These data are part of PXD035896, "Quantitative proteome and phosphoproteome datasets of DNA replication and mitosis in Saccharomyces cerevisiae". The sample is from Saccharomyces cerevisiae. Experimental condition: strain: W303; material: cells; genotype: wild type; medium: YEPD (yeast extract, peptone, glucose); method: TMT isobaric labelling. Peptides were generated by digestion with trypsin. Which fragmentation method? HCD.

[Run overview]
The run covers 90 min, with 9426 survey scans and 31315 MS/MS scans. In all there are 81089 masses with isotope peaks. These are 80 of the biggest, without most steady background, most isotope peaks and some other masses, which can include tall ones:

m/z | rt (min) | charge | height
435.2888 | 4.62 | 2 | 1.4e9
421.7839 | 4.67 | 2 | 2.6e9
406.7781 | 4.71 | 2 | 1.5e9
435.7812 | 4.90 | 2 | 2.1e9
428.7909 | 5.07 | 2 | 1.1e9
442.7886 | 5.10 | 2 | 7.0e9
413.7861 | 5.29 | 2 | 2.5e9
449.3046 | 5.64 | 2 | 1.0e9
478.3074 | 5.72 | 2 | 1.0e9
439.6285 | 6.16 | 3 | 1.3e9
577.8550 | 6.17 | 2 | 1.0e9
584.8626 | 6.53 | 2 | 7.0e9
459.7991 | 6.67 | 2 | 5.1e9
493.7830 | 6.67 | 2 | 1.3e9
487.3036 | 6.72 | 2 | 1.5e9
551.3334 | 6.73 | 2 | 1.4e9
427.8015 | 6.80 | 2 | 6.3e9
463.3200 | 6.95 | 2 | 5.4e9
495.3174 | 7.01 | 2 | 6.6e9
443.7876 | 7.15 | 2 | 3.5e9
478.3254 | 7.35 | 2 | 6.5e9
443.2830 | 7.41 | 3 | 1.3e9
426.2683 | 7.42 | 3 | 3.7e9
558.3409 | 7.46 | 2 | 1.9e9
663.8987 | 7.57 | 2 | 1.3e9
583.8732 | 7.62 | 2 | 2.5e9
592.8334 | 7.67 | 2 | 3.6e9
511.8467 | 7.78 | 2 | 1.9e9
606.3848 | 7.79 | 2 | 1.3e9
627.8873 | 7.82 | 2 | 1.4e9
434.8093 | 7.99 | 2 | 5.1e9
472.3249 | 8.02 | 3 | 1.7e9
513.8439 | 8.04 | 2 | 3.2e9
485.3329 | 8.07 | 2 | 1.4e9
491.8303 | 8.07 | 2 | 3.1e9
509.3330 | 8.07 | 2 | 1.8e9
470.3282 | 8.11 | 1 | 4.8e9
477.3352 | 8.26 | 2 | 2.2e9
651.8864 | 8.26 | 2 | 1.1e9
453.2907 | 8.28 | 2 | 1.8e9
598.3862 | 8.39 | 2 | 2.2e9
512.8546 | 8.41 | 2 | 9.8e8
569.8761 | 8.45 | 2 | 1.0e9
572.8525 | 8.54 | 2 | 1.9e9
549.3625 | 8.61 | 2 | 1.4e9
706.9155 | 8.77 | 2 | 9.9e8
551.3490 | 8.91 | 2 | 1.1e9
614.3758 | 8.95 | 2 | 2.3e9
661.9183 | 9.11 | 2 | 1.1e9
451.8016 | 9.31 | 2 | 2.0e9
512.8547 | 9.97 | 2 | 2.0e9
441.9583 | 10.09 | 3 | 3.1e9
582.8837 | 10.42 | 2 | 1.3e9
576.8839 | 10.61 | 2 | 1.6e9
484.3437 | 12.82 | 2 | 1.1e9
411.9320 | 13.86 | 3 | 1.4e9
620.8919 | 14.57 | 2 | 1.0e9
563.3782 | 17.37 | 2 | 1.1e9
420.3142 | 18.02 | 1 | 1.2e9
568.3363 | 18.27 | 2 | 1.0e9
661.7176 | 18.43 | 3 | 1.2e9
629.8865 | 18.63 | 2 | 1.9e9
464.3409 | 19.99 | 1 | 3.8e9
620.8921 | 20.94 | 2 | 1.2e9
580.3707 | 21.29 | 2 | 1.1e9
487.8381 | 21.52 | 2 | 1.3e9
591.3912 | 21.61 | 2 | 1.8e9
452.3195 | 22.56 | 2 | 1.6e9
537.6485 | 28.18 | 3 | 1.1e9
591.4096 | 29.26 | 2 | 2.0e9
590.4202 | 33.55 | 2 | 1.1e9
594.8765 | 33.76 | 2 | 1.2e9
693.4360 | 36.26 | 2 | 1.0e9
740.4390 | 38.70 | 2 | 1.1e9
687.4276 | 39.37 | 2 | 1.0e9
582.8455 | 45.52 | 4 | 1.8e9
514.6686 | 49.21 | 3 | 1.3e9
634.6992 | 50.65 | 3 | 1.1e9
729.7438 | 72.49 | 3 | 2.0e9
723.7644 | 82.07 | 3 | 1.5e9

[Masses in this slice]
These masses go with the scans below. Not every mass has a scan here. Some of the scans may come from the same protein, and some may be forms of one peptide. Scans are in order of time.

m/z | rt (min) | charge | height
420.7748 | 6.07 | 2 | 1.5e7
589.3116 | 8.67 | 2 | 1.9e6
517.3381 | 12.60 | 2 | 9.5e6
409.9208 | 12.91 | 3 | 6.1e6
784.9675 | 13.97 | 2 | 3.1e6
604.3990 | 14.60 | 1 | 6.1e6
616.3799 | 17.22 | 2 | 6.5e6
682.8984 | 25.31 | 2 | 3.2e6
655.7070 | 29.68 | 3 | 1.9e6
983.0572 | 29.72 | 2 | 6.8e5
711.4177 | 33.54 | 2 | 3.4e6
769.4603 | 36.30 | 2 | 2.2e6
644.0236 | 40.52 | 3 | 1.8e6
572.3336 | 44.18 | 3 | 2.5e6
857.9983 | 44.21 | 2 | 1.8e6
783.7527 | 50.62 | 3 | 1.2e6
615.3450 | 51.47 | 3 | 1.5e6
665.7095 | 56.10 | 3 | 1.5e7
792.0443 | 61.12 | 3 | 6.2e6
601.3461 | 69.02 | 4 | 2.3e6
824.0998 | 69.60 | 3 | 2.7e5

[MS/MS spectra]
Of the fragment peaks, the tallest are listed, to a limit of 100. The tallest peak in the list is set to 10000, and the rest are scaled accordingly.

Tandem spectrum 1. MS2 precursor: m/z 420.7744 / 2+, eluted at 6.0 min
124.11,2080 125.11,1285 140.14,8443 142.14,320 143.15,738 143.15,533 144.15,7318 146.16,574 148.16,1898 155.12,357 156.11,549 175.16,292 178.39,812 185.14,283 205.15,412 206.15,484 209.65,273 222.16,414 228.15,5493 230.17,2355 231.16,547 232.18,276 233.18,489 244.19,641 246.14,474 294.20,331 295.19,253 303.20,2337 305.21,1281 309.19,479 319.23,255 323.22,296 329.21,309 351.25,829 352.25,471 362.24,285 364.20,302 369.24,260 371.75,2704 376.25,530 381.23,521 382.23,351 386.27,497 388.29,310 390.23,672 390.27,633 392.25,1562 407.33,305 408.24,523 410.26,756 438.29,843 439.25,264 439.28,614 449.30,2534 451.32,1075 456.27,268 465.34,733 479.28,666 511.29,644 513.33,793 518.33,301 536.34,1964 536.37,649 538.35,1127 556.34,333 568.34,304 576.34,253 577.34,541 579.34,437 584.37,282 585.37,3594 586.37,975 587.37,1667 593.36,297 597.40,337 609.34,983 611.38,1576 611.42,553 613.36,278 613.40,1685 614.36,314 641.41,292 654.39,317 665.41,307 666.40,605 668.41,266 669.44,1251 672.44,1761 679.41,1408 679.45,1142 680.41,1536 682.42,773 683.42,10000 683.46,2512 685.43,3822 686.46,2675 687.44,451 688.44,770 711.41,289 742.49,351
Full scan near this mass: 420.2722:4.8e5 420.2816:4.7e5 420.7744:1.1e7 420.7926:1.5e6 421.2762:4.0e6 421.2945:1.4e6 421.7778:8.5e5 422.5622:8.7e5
Ion assignments: nothing assigned
Match: none found

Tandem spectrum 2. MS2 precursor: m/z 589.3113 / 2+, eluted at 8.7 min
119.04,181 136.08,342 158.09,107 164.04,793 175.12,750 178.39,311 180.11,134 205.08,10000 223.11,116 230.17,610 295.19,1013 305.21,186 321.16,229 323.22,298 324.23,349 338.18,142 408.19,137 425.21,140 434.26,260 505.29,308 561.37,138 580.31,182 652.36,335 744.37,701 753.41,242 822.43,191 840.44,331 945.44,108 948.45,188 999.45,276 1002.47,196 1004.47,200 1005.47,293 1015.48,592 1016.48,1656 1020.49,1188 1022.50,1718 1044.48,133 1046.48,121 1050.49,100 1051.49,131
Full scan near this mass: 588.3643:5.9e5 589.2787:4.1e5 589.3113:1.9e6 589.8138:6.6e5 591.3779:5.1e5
Ion assignments: 175.12 = y1+; 744.37 = y6+; 136.08 = imm. Y; 652.36 = b3+; 840.44 = b5+; 505.29 = b2+; 434.26 = b1+; 753.41 = b4+; 321.16 = y2-NH3+; 822.43 = b5-H2O+; 305.21 = whole tag; 580.31 = parent-H2O++; 338.18 = y2+; 425.21 = y3+; 408.19 = y3-NH3+; 158.09 = y1-NH3+
Match: (tmtpro)-EAFTSYR (confidence 99%)

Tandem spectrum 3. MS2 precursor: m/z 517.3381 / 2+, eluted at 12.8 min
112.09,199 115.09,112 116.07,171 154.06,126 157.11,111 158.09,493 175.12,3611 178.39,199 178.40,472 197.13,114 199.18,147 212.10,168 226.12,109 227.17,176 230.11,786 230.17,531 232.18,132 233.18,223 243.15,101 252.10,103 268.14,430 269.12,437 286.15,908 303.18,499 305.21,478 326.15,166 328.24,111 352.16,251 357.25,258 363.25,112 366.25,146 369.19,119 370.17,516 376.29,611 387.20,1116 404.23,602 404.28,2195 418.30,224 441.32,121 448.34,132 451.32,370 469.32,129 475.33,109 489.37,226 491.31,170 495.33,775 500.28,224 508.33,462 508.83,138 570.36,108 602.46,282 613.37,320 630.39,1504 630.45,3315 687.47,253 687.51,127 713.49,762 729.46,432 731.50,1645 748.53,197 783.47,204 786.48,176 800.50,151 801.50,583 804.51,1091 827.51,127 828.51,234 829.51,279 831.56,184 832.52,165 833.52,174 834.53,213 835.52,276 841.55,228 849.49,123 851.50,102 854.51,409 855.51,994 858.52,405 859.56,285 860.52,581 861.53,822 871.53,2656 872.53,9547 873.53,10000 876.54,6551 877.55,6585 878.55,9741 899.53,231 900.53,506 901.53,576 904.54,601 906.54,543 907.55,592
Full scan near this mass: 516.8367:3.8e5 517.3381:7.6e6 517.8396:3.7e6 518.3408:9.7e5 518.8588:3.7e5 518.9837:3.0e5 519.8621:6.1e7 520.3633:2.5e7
Ion assignments: nothing assigned
Match: unidentified

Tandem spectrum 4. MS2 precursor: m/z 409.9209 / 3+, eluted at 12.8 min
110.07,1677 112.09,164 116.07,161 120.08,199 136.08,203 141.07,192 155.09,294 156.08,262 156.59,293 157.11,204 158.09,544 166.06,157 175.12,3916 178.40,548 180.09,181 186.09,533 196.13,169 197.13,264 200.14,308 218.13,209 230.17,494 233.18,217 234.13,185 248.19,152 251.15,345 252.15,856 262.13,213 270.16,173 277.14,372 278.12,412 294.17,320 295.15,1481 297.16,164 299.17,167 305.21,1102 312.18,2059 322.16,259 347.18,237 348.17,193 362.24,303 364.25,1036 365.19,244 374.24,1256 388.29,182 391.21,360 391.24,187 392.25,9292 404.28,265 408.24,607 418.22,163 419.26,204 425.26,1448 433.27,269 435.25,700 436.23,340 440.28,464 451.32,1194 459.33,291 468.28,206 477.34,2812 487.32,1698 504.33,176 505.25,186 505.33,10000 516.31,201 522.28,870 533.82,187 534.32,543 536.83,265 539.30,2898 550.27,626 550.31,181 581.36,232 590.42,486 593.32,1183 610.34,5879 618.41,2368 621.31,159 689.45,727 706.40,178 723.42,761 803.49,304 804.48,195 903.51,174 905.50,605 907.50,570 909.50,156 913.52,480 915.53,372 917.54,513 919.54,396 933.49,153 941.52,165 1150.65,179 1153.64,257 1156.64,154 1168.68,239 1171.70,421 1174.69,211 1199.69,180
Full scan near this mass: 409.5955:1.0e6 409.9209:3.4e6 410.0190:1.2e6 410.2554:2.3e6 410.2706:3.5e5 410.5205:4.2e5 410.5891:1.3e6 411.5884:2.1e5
Ion assignments: 505.33 = b2+; 392.25 = b1+; 610.34 = y5+; 175.12 = y1+; 539.30 = y4+; 477.34 = a2+; 618.41 = b3+; 312.18 = y2+; 487.32 = b2-H2O+; 110.07 = imm. H; 295.15 = y2-NH3+; 425.26 = y3+; 593.32 = y5-NH3+; 305.21 = whole tag; 364.25 = a1+; 522.28 = y4-NH3+; 723.42 = y6+; 689.45 = b4+; 408.24 = y3-NH3+; 158.09 = y1-NH3+; 186.09 = internal AN; 590.42 = a3+; 251.15 = internal IH; 436.23 = internal ANIH; 294.17 = y2-H2O+; 803.49 = b5+; 156.59 = y2++; 365.19 = internal NIH; 157.11 = y1-H2O+; 706.40 = y6-NH3+; 270.16 = y4++; 299.17 = internal IAN; 297.16 = y5-NH3++; 112.09 = imm. R-NH3
Match: (tmtpro)-SLIANIHR (confidence 99%)

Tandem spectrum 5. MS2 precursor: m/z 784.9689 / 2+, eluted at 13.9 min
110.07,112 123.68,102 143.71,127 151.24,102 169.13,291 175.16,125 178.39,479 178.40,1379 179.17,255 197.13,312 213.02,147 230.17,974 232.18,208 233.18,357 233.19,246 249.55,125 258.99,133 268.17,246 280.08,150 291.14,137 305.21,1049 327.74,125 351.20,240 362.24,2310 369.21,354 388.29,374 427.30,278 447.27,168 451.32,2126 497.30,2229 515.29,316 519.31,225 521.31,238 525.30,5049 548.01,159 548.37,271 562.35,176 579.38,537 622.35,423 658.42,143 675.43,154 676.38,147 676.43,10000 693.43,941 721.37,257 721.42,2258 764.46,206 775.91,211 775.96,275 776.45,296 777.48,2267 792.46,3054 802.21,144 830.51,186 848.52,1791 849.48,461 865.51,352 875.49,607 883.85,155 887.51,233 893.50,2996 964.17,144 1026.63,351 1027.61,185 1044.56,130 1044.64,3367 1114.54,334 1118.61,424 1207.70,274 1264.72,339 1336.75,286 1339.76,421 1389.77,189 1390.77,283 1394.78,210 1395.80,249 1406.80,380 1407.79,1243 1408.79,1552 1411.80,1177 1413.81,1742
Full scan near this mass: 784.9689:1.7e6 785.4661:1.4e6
Ion assignments: 676.43 = y3+; 525.30 = b2+; 1044.64 = y7+; 792.46 = b5+; 893.50 = b6+; 362.24 = b1+; 777.48 = y4+; 721.42 = b4+; 497.30 = a2+; 451.32 = y1+; 848.52 = y5+; 305.21 = whole tag; 693.43 = a4+; 875.49 = b6-H2O+; 579.38 = y2+; 1118.61 = b8+; 622.35 = b3+; 369.21 = internal PVAT; 865.51 = a6+; 1026.63 = y7-H2O+; 197.13 = internal PV; 776.45 = parent-NH3++; 169.13 = internal PV-CO; 775.96 = parent-H2O++; 1207.70 = y8+; 268.17 = internal PVA; 764.46 = a5+; 830.51 = y5-H2O+; 1027.61 = y7-NH3+; 562.35 = y2-NH3+; 658.42 = y3-H2O+
Match: (tmtpro)-GYPVATPQK(tmtpro) (confidence 99%)

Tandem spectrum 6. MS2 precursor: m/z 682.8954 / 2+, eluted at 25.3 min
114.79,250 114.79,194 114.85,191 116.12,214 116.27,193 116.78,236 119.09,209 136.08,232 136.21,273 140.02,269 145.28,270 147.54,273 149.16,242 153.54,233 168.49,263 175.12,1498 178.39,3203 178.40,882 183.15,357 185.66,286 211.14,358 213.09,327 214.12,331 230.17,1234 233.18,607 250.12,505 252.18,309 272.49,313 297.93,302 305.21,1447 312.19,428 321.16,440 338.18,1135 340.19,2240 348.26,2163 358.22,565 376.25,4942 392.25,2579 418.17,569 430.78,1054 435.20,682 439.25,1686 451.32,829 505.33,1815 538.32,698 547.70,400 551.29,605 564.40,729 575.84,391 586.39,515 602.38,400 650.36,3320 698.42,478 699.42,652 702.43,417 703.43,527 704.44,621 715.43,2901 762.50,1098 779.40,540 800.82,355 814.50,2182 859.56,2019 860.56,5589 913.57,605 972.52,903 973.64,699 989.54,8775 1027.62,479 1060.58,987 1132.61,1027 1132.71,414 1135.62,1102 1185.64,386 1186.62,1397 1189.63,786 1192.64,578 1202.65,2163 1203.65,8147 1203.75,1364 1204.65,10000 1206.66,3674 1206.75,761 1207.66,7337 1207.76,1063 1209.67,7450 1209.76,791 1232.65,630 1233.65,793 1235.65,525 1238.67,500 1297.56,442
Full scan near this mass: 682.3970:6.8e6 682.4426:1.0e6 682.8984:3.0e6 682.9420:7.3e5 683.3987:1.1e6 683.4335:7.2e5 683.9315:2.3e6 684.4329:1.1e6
Ion assignments: 989.54 = y8+; 376.25 = b1+; 650.36 = y5+; 715.43 = b4+; 340.19 = internal PLE; 814.50 = b5+; 348.26 = a1+; 439.25 = internal PLEV; 175.12 = y1+; 305.21 = whole tag; 338.18 = y2+; 972.52 = y8-NH3+; 538.32 = internal PLEVV; 435.20 = y3-NH3+; 551.29 = y4+; 913.57 = b6+; 779.40 = y6+; 586.39 = b3+; 1027.62 = b7+; 321.16 = y2-NH3+; 136.08 = imm. Y
Match: (tmtpro)-APLEVVNYR (confidence 99%)

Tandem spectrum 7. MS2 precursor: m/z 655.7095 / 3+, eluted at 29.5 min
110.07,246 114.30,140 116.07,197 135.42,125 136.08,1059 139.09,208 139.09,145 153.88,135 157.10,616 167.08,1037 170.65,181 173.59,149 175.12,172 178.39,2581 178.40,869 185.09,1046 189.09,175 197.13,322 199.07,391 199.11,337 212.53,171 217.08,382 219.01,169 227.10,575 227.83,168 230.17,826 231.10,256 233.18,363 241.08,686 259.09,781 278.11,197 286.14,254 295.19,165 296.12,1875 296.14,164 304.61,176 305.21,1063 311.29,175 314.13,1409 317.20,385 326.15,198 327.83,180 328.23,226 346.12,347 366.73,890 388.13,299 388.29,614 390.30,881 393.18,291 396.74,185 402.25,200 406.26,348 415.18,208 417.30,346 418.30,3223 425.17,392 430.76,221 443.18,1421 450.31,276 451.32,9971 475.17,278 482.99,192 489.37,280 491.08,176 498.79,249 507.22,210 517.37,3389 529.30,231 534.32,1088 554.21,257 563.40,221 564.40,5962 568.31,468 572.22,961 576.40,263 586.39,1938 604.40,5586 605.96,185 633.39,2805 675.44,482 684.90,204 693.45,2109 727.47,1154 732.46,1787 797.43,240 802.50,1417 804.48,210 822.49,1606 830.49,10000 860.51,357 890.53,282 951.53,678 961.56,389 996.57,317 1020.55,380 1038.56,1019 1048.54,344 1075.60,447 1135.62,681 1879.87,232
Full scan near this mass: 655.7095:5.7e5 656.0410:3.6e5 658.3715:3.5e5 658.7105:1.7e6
Ion assignments: 830.49 = b5+; 451.32 = y1+; 564.40 = y2+; 604.40 = b3+; 517.37 = b2+; 418.30 = b1+; 693.45 = y3+; 586.39 = b3-H2O+; 296.12 = internal SPE-H2O; 822.49 = y4+; 443.18 = internal EPSE; 802.50 = a5+; 314.13 = internal SPE; 305.21 = whole tag; 185.09 = internal SP; 167.08 = internal SP-H2O; 1038.56 = y6+; 572.22 = internal PSEEE; 390.30 = a1+; 259.09 = internal EE; 241.08 = internal EE-H2O; 1135.62 = y7+; 951.53 = y5+; 157.10 = internal SP-CO; 227.10 = internal PE; 675.44 = y3-H2O+; 568.31 = y7++; 199.07 = internal SE-H2O; 217.08 = internal SE; 1020.55 = y6-H2O+; 346.12 = internal SEE; 199.11 = internal PE-CO; 996.57 = b7-H2O+; 388.13 = internal EEE; 489.37 = a2+; 475.17 = internal SEEE; 576.40 = a3+; 231.10 = internal EE-CO; 804.48 = y4-H2O+; 189.09 = internal SE-CO
Match: (tmtpro)-IVSPEPSEEELK(tmtpro) (confidence 90%)

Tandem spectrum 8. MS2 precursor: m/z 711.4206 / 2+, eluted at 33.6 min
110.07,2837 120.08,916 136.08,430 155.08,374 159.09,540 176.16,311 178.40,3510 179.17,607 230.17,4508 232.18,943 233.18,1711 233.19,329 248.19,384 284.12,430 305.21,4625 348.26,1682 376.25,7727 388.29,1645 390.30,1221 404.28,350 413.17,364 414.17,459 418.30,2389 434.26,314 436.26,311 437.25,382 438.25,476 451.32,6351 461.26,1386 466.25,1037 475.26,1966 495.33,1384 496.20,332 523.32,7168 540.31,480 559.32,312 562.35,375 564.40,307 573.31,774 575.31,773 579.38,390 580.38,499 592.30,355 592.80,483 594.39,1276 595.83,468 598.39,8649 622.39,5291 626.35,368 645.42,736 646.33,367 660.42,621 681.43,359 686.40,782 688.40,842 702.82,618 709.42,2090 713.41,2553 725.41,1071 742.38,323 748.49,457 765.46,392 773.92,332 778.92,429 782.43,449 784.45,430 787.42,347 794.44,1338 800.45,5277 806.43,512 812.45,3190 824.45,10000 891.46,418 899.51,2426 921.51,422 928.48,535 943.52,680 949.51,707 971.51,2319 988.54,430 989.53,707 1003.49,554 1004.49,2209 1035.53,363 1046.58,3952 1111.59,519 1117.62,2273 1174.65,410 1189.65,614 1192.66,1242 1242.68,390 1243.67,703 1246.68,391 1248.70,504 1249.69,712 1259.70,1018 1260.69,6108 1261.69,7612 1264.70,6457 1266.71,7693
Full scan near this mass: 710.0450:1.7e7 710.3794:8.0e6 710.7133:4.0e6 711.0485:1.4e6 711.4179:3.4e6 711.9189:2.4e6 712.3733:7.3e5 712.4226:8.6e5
Ion assignments: 824.45 = b5+; 598.39 = y2+; 376.25 = b1+; 523.32 = b2+; 451.32 = y1+; 622.39 = b3+; 800.45 = y4+; 305.21 = whole tag; 1046.58 = y6+; 713.41 = y3+; 899.51 = y5+; 971.51 = b6+; 709.42 = b4+; 348.26 = a1+; 495.33 = a2+; 594.39 = a3+; 120.08 = imm. F; 943.52 = a6+; 806.43 = b5-H2O+; 782.43 = y4-H2O+; 681.43 = a4+
Match: (tmtpro)-AFVSDFK(tmtpro) (confidence 99%)

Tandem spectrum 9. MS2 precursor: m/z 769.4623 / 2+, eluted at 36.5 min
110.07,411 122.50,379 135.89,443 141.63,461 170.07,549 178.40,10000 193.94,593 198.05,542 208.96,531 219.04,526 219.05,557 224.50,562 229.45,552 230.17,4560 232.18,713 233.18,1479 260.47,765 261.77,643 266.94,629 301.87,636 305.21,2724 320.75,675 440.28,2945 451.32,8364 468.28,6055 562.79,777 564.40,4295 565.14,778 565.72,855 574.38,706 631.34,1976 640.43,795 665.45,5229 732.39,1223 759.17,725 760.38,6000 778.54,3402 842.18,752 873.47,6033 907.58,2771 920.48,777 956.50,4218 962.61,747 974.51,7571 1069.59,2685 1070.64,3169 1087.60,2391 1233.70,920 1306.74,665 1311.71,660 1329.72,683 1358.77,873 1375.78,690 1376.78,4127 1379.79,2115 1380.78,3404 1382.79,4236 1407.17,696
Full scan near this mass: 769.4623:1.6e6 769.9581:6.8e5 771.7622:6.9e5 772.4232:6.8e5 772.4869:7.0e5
Ion assignments: 451.32 = y1+; 974.51 = b5+; 468.28 = b1+; 873.47 = b4+; 760.38 = b3+; 665.45 = y3+; 564.40 = y2+; 956.50 = b5-H2O+; 778.54 = y4+; 1070.64 = y6+; 440.28 = a1+; 907.58 = y5+; 305.21 = whole tag; 1069.59 = b6-H2O+; 1087.60 = b6+; 631.34 = b2+; 732.39 = a3+
Match: (tmtpro)-YYELTIK(tmtpro) (confidence 99%)

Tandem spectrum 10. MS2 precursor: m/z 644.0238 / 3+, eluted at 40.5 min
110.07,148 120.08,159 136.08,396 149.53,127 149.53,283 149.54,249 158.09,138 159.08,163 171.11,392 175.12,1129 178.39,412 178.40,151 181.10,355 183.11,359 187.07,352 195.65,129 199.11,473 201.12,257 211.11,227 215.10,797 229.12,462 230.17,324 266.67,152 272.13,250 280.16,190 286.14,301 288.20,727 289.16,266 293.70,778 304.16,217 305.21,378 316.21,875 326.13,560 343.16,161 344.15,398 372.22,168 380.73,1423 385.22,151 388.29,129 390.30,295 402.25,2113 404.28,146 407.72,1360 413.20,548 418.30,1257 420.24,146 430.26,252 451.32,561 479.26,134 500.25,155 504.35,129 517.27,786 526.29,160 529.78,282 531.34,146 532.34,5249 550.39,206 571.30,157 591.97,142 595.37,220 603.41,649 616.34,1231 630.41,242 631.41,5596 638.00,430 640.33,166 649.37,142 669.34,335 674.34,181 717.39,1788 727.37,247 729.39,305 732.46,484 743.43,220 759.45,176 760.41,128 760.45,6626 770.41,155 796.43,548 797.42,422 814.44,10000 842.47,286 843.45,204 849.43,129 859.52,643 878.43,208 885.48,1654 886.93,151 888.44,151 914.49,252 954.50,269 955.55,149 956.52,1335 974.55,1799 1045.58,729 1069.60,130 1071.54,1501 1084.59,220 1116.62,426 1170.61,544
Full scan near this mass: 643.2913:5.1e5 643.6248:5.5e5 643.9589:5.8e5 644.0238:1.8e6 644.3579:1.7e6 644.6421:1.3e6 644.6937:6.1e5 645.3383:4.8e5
Ion assignments: 814.44 = y7+; 760.45 = b4+; 631.41 = b3+; 532.34 = b2+; 402.25 = y3+; 974.55 = b6+; 717.39 = y6+; 885.48 = y8+; 1071.54 = y10+; 407.72 = y7++; 956.52 = y9+; 418.30 = b1+; 616.34 = y5+; 175.12 = y1+; 215.10 = internal VD; 517.27 = y4+; 1045.58 = b7+; 603.41 = a3+; 859.52 = b5+; 326.13 = internal EVD-H2O; 796.43 = y7-H2O+; 413.20 = internal PTVD; 1170.61 = y11+; 732.46 = a4+; 199.11 = internal PT; 229.12 = internal VE; 1116.62 = b8+; 797.42 = y7-NH3+; 344.15 = internal EVD; 171.11 = internal PT-CO; 305.21 = whole tag; 183.11 = internal TV-H2O; 181.10 = internal PT-H2O; 187.07 = internal DA; 286.14 = internal VDA; 390.30 = a1+; 289.16 = y2+; 201.12 = internal TV; 272.13 = y2-NH3+; 211.11 = internal VE-H2O; 743.43 = b4-NH3+; 640.33 = internal PTVDLN; 159.08 = internal DA-CO; 343.16 = internal NVE; 526.29 = internal PTVDL; 500.25 = y4-NH3+; 385.22 = y3-NH3+; 158.09 = y1-NH3+; 504.35 = a2+
Match: (tmtpro)-LNVEVDAAPTVDLNR (confidence 99%)

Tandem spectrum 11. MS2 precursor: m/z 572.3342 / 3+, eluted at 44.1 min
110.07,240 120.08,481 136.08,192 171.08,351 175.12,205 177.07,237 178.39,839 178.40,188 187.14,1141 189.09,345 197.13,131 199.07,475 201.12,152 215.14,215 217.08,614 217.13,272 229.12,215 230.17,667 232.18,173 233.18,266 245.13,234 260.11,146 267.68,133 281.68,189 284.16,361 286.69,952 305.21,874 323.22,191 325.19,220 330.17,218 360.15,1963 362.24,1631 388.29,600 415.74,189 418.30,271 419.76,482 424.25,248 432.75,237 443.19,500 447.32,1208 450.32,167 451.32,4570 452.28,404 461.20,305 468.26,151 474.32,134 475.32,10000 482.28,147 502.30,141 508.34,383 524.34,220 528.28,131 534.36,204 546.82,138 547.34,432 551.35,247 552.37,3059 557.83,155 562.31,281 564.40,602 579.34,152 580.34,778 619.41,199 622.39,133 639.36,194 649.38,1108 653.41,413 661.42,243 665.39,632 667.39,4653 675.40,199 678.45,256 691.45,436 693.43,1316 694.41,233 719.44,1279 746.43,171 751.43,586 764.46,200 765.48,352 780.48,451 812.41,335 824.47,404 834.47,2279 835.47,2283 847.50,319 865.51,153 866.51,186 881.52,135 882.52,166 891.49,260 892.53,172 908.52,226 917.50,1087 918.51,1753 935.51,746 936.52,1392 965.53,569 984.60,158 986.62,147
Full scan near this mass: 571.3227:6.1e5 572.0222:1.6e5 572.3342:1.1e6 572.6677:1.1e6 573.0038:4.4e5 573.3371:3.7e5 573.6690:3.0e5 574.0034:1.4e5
Ion assignments: 475.32 = b2+; 667.39 = y3+; 451.32 = y1+; 552.37 = y2+; 835.47 = b5+ 13C; 834.47 = b5+; 360.15 = internal PFD; 362.24 = b1+; 719.44 = b4+; 447.32 = a2+; 187.14 = internal TI-CO; 649.38 = y3-H2O+; 917.50 = b6-H2O+; 305.21 = whole tag; 935.51 = b6+; 217.08 = internal DT; 120.08 = imm. F; 199.07 = internal DT-H2O; 780.48 = y4+; 691.45 = a4+; 189.09 = internal DT-CO; 461.20 = internal PFDT; 217.13 = internal PF-CO; 245.13 = internal PF; 325.19 = y3-H2O++; 330.17 = internal DTI; 229.12 = internal ID; 215.14 = internal TI; 534.36 = y2-H2O+; 201.12 = internal ID-CO; 881.52 = y5+; 267.68 = y2-H2O++; 197.13 = internal TI-H2O
Match: (tmtpro)-GLPFDTIDTK(tmtpro) (confidence 99%)

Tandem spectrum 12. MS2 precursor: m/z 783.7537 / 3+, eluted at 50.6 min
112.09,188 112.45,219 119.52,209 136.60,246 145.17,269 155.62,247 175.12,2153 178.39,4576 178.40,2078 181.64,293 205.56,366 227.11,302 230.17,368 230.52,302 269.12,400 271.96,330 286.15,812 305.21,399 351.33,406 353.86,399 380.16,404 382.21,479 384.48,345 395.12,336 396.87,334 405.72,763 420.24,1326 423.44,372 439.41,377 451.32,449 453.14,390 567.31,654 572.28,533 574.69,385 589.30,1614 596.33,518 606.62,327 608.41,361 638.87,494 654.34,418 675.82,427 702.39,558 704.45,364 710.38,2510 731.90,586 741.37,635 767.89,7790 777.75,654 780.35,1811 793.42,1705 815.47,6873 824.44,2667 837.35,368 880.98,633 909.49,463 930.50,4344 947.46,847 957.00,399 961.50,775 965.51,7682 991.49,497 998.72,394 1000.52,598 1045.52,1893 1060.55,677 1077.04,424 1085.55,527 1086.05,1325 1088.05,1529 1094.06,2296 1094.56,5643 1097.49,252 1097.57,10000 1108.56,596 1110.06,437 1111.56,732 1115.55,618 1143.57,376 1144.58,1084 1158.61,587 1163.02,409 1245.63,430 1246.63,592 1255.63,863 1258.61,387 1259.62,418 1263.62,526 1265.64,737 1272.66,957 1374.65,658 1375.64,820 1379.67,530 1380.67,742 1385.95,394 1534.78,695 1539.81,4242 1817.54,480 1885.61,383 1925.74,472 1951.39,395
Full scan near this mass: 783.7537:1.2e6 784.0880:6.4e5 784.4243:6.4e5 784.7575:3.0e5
Ion assignments: 767.89 = b11++; 965.51 = y17++; 815.47 = y7+; 930.50 = y8+; 1539.81 = y14+; 824.44 = b12++; 710.38 = b10++; 175.12 = y1+; 1045.52 = y9+; 793.42 = b4-NH3+; 589.30 = y5+; 420.24 = b1+; 1272.66 = y11+; 1255.63 = y11-NH3+; 286.15 = y2-NH3+; 961.50 = b6-NH3+; 405.72 = b4++; 1534.78 = b11+; 567.31 = b2+; 777.75 = parent-H2O+++; 880.98 = b13++; 1158.61 = y10+; 702.39 = y6+; 572.28 = y5-NH3+; 596.33 = b8++; 382.21 = internal PAVN; 909.49 = b14++; 654.34 = b3+; 305.21 = whole tag; 957.00 = y17-NH3++; 112.09 = imm. R-NH3
Match: (tmtpro)-DFSRPAVNLDDILGTQQR (confidence 99%)

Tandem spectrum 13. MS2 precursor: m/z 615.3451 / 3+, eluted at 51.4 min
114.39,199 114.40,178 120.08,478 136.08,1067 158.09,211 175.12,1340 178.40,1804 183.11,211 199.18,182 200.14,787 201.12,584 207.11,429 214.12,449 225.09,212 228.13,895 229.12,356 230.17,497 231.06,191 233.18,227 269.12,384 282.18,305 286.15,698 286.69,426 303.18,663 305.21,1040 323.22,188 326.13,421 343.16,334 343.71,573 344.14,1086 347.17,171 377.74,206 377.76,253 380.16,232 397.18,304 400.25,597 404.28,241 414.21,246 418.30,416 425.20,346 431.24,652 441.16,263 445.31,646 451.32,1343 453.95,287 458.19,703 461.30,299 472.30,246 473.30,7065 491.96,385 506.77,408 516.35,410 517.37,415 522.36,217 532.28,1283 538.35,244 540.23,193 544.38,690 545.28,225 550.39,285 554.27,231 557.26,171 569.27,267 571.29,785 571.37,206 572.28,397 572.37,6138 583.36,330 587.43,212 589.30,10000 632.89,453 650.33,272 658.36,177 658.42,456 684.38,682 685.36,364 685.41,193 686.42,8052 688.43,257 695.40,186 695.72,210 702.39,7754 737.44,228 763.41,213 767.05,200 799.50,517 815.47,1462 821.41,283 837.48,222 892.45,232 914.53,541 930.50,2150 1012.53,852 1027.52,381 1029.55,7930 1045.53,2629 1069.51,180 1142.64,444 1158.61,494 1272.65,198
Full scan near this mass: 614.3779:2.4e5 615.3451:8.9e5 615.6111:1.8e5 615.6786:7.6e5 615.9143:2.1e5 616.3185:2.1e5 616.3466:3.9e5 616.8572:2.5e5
Against scan 12, this peptide measures about 505.23 Da lighter. The peaks in common include scan 12's y1+, y5+, y6+, y7+, y8+, y9+, y10+ and y11+. Shifted by that mass: that scan's b11+ to 1029.55 (b7+ here).
Ion assignments: 589.30 = y5+; 686.42 = b4+; 1029.55 = b7+; 702.39 = y6+; 473.30 = b2+; 572.37 = b3+; 1045.53 = y9+; 930.50 = y8+; 815.47 = y7+; 175.12 = y1+; 532.28 = y4+; 344.14 = internal LDD; 305.21 = whole tag; 228.13 = internal NL; 1012.53 = b7-NH3+; 200.14 = internal NL-CO; 571.29 = y5-H2O+; 458.19 = internal NLDD; 286.15 = y2-NH3+; 544.38 = a3+; 684.38 = y6-H2O+; 303.18 = y2+; 431.24 = y3+; 445.31 = a2+; 201.12 = internal LD-CO; 914.53 = b6+; 799.50 = b5+; 1158.61 = y10+; 658.42 = a4+; 214.12 = internal VN; 1142.64 = b8+; 572.28 = y5-NH3+; 1027.52 = y9-H2O+; 685.36 = y6-NH3+; 229.12 = internal LD; 343.16 = internal NLD; 414.21 = y3-NH3+; 158.09 = y1-NH3+; 1272.65 = y11+; 231.06 = internal DD
Match: (tmtpro)-PAVNLDDILGTQQR (confidence 99%)

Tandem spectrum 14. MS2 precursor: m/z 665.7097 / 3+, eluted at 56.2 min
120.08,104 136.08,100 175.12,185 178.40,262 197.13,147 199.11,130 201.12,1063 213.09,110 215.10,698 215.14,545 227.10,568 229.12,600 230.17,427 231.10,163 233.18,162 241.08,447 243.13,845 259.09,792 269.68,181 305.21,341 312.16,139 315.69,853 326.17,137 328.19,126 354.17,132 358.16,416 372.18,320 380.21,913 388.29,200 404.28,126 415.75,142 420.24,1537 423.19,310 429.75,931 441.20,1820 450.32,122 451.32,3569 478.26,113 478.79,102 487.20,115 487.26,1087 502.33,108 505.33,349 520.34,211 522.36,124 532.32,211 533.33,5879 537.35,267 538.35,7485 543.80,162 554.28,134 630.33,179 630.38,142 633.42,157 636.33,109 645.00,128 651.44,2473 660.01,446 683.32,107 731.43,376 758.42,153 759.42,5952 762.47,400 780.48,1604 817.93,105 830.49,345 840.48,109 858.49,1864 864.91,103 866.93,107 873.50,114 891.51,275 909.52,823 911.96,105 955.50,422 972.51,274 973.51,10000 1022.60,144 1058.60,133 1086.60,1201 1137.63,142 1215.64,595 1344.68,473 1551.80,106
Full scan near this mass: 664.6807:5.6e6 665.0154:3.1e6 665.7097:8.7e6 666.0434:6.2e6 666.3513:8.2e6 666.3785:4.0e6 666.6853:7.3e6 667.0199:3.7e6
Ion assignments: 973.51 = b6+; 538.35 = y2+; 759.42 = b4+; 533.33 = b2+; 451.32 = y1+; 651.44 = y3+; 858.49 = b5+; 441.20 = internal PEVD; 780.48 = y4+; 420.24 = b1+; 1086.60 = b7+; 201.12 = internal LS; 243.13 = internal LE; 909.52 = y5+; 259.09 = internal EE; 215.10 = internal VD; 229.12 = internal EV; 1215.64 = b8+; 227.10 = internal PE; 215.14 = internal LE-CO; 1344.68 = b9+; 241.08 = internal EE-H2O; 955.50 = b6-H2O+; 358.16 = internal DLE; 762.47 = y4-H2O+; 731.43 = a4+; 505.33 = a2+; 830.49 = a5+; 305.21 = whole tag; 372.18 = internal LEE; 891.51 = y5-H2O+; 520.34 = y2-H2O+; 269.68 = y2++; 231.10 = internal EE-CO; 633.42 = y3-H2O+; 1022.60 = y6+; 1137.63 = y7+; 630.38 = b3+; 326.17 = internal PEV; 554.28 = internal PEVDL; 1058.60 = a7+; 354.17 = internal LEE-H2O; 199.11 = internal PE-CO; 328.19 = internal VDL; 487.20 = internal DLEE; 840.48 = b5-H2O+; 683.32 = internal PEVDLE
Match: (tmtpro)-DLPEVDLEELSK(tmtpro) (confidence 99%)

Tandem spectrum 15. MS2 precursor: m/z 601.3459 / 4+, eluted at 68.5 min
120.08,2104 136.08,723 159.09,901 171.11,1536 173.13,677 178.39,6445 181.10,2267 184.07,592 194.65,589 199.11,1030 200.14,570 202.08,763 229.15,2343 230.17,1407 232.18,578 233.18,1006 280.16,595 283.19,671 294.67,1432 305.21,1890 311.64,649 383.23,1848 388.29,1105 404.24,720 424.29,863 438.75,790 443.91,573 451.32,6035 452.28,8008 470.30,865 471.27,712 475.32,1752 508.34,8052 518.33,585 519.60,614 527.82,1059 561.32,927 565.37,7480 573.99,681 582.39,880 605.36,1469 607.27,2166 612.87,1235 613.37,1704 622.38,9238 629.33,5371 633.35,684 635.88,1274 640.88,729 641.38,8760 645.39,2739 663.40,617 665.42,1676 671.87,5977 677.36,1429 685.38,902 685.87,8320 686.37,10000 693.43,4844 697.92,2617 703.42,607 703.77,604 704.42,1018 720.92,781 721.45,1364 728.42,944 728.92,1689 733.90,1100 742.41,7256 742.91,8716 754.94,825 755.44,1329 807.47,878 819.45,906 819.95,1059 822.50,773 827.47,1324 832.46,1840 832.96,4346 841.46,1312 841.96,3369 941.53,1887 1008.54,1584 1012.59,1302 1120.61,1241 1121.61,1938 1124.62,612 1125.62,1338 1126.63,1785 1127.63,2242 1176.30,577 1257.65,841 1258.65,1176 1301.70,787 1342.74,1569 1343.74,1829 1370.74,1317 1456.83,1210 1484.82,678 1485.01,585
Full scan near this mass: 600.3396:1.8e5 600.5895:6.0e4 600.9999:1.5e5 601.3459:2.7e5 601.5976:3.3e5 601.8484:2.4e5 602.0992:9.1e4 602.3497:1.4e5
Ion assignments: 622.38 = y3+; 742.91 = y8++; 452.28 = b1+; 565.37 = b2+; 451.32 = y1+; 693.43 = b3+; 120.08 = imm. F; 305.21 = whole tag; 605.36 = y3-NH3+; 424.29 = a1+; 1484.82 = y8+; 283.19 = y2++
Match: (tmtpro)-FLQSHSNDK(tmtpro)NGNK(tmtpro) isolated at M+1 (confidence 15%) or (tmtpro)-RAHLM(ox)NPMVPGLAQGGK(tmtpro) isolated at M+1 (confidence 10%) or (tmtpro)-RAHLMNPM(ox)VPGLAQGGK(tmtpro) isolated at M+1 (confidence 10%) or something unlisted (confidence 65%)

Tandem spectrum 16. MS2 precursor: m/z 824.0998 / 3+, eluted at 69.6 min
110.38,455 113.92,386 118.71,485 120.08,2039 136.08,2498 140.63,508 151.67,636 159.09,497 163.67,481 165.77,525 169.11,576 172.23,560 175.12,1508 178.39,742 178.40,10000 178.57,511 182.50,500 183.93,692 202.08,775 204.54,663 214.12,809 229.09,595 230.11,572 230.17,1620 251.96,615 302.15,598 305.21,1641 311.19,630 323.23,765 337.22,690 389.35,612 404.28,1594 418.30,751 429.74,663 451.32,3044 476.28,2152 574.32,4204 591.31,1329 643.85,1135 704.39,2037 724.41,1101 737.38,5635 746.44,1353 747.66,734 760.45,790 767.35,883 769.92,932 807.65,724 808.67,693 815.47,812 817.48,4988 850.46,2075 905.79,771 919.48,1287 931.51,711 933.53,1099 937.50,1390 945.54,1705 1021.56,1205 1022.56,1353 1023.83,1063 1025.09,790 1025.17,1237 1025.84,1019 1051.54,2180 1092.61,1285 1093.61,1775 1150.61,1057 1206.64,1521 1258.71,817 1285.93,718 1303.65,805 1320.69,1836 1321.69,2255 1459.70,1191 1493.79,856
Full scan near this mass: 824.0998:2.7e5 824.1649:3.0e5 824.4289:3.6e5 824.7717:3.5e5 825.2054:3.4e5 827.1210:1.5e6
Ion assignments: 737.38 = b4+; 817.48 = y7+; 574.32 = b3+; 136.08 = imm. Y; 1321.69 = y11+ 13C; 1051.54 = b7+; 476.28 = y4+; 850.46 = b5+; 120.08 = imm. F; 704.39 = y6+; 1320.69 = y11+; 945.54 = y8+; 305.21 = whole tag; 1206.64 = y10+; 175.12 = y1+; 937.50 = b6+; 591.31 = y5+; 919.48 = b6-H2O+; 1092.61 = y9+; 1150.61 = b8+; 214.12 = internal NV; 1303.65 = y11-NH3+; 202.08 = internal SN; 229.09 = internal NN
Match: (tmtpro)-PGDYLSNVNNFQLIDSTLR (confidence 99%)

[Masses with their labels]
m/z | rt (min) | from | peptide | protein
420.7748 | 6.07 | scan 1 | unlabelled | -
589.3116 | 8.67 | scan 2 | (tmtpro)-EAFTSYR | NOP2
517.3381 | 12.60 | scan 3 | unlabelled | -
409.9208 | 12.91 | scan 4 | (tmtpro)-SLIANIHR | NOP2
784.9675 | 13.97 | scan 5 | (tmtpro)-GYPVATPQK(tmtpro) | TYS1
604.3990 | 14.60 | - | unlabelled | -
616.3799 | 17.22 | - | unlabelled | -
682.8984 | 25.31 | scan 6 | (tmtpro)-APLEVVNYR | TYS1
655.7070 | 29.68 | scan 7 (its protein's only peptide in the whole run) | (tmtpro)-IVSPEPSEEELK(tmtpro) | ASK10 (rests on one peptide)
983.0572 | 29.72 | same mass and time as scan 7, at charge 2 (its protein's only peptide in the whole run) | (tmtpro)-IVSPEPSEEELK(tmtpro) | ASK10 (rests on one peptide)
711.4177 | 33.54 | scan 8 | (tmtpro)-AFVSDFK(tmtpro) | VMA5
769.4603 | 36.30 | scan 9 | (tmtpro)-YYELTIK(tmtpro) | TYS1
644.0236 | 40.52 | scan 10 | (tmtpro)-LNVEVDAAPTVDLNR | -
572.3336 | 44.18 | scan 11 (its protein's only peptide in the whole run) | (tmtpro)-GLPFDTIDTK(tmtpro) | IMP2 (rests on one peptide)
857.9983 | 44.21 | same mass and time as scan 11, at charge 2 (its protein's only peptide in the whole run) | (tmtpro)-GLPFDTIDTK(tmtpro) | IMP2 (rests on one peptide)
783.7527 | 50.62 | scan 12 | (tmtpro)-DFSRPAVNLDDILGTQQR | YDR262W
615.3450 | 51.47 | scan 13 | (tmtpro)-PAVNLDDILGTQQR | YDR262W
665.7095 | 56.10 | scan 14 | (tmtpro)-DLPEVDLEELSK(tmtpro) | NOP2
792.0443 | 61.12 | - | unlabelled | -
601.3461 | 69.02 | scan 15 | (tmtpro)-FLQSHSNDK(tmtpro)NGNK(tmtpro) isolated at M+1 (only a guess) | -
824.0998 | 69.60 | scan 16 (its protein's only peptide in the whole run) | (tmtpro)-PGDYLSNVNNFQLIDSTLR | LYS20 (rests on one peptide)

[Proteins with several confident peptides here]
- Scans 2, 4 and 14: 3 peptides of 25S rRNA (cytosine(2870)-C(5))-methyltransferase (NOP2, P40991). These scans cover residues 72-83, 385-392 and 511-517 of its 618 residues.
- Scans 5, 6 and 9: 3 peptides of Tyrosine--tRNA ligase, cytoplasmic (TYS1, P36421). These scans cover residues 89-97, 100-106 and 354-362 of its 394 residues.
- Scans 12 and 13: 2 peptides of FAS1 domain-containing protein YDR262W (YDR262W, Q12331). These scans cover residues 72-89 of its 272 residues.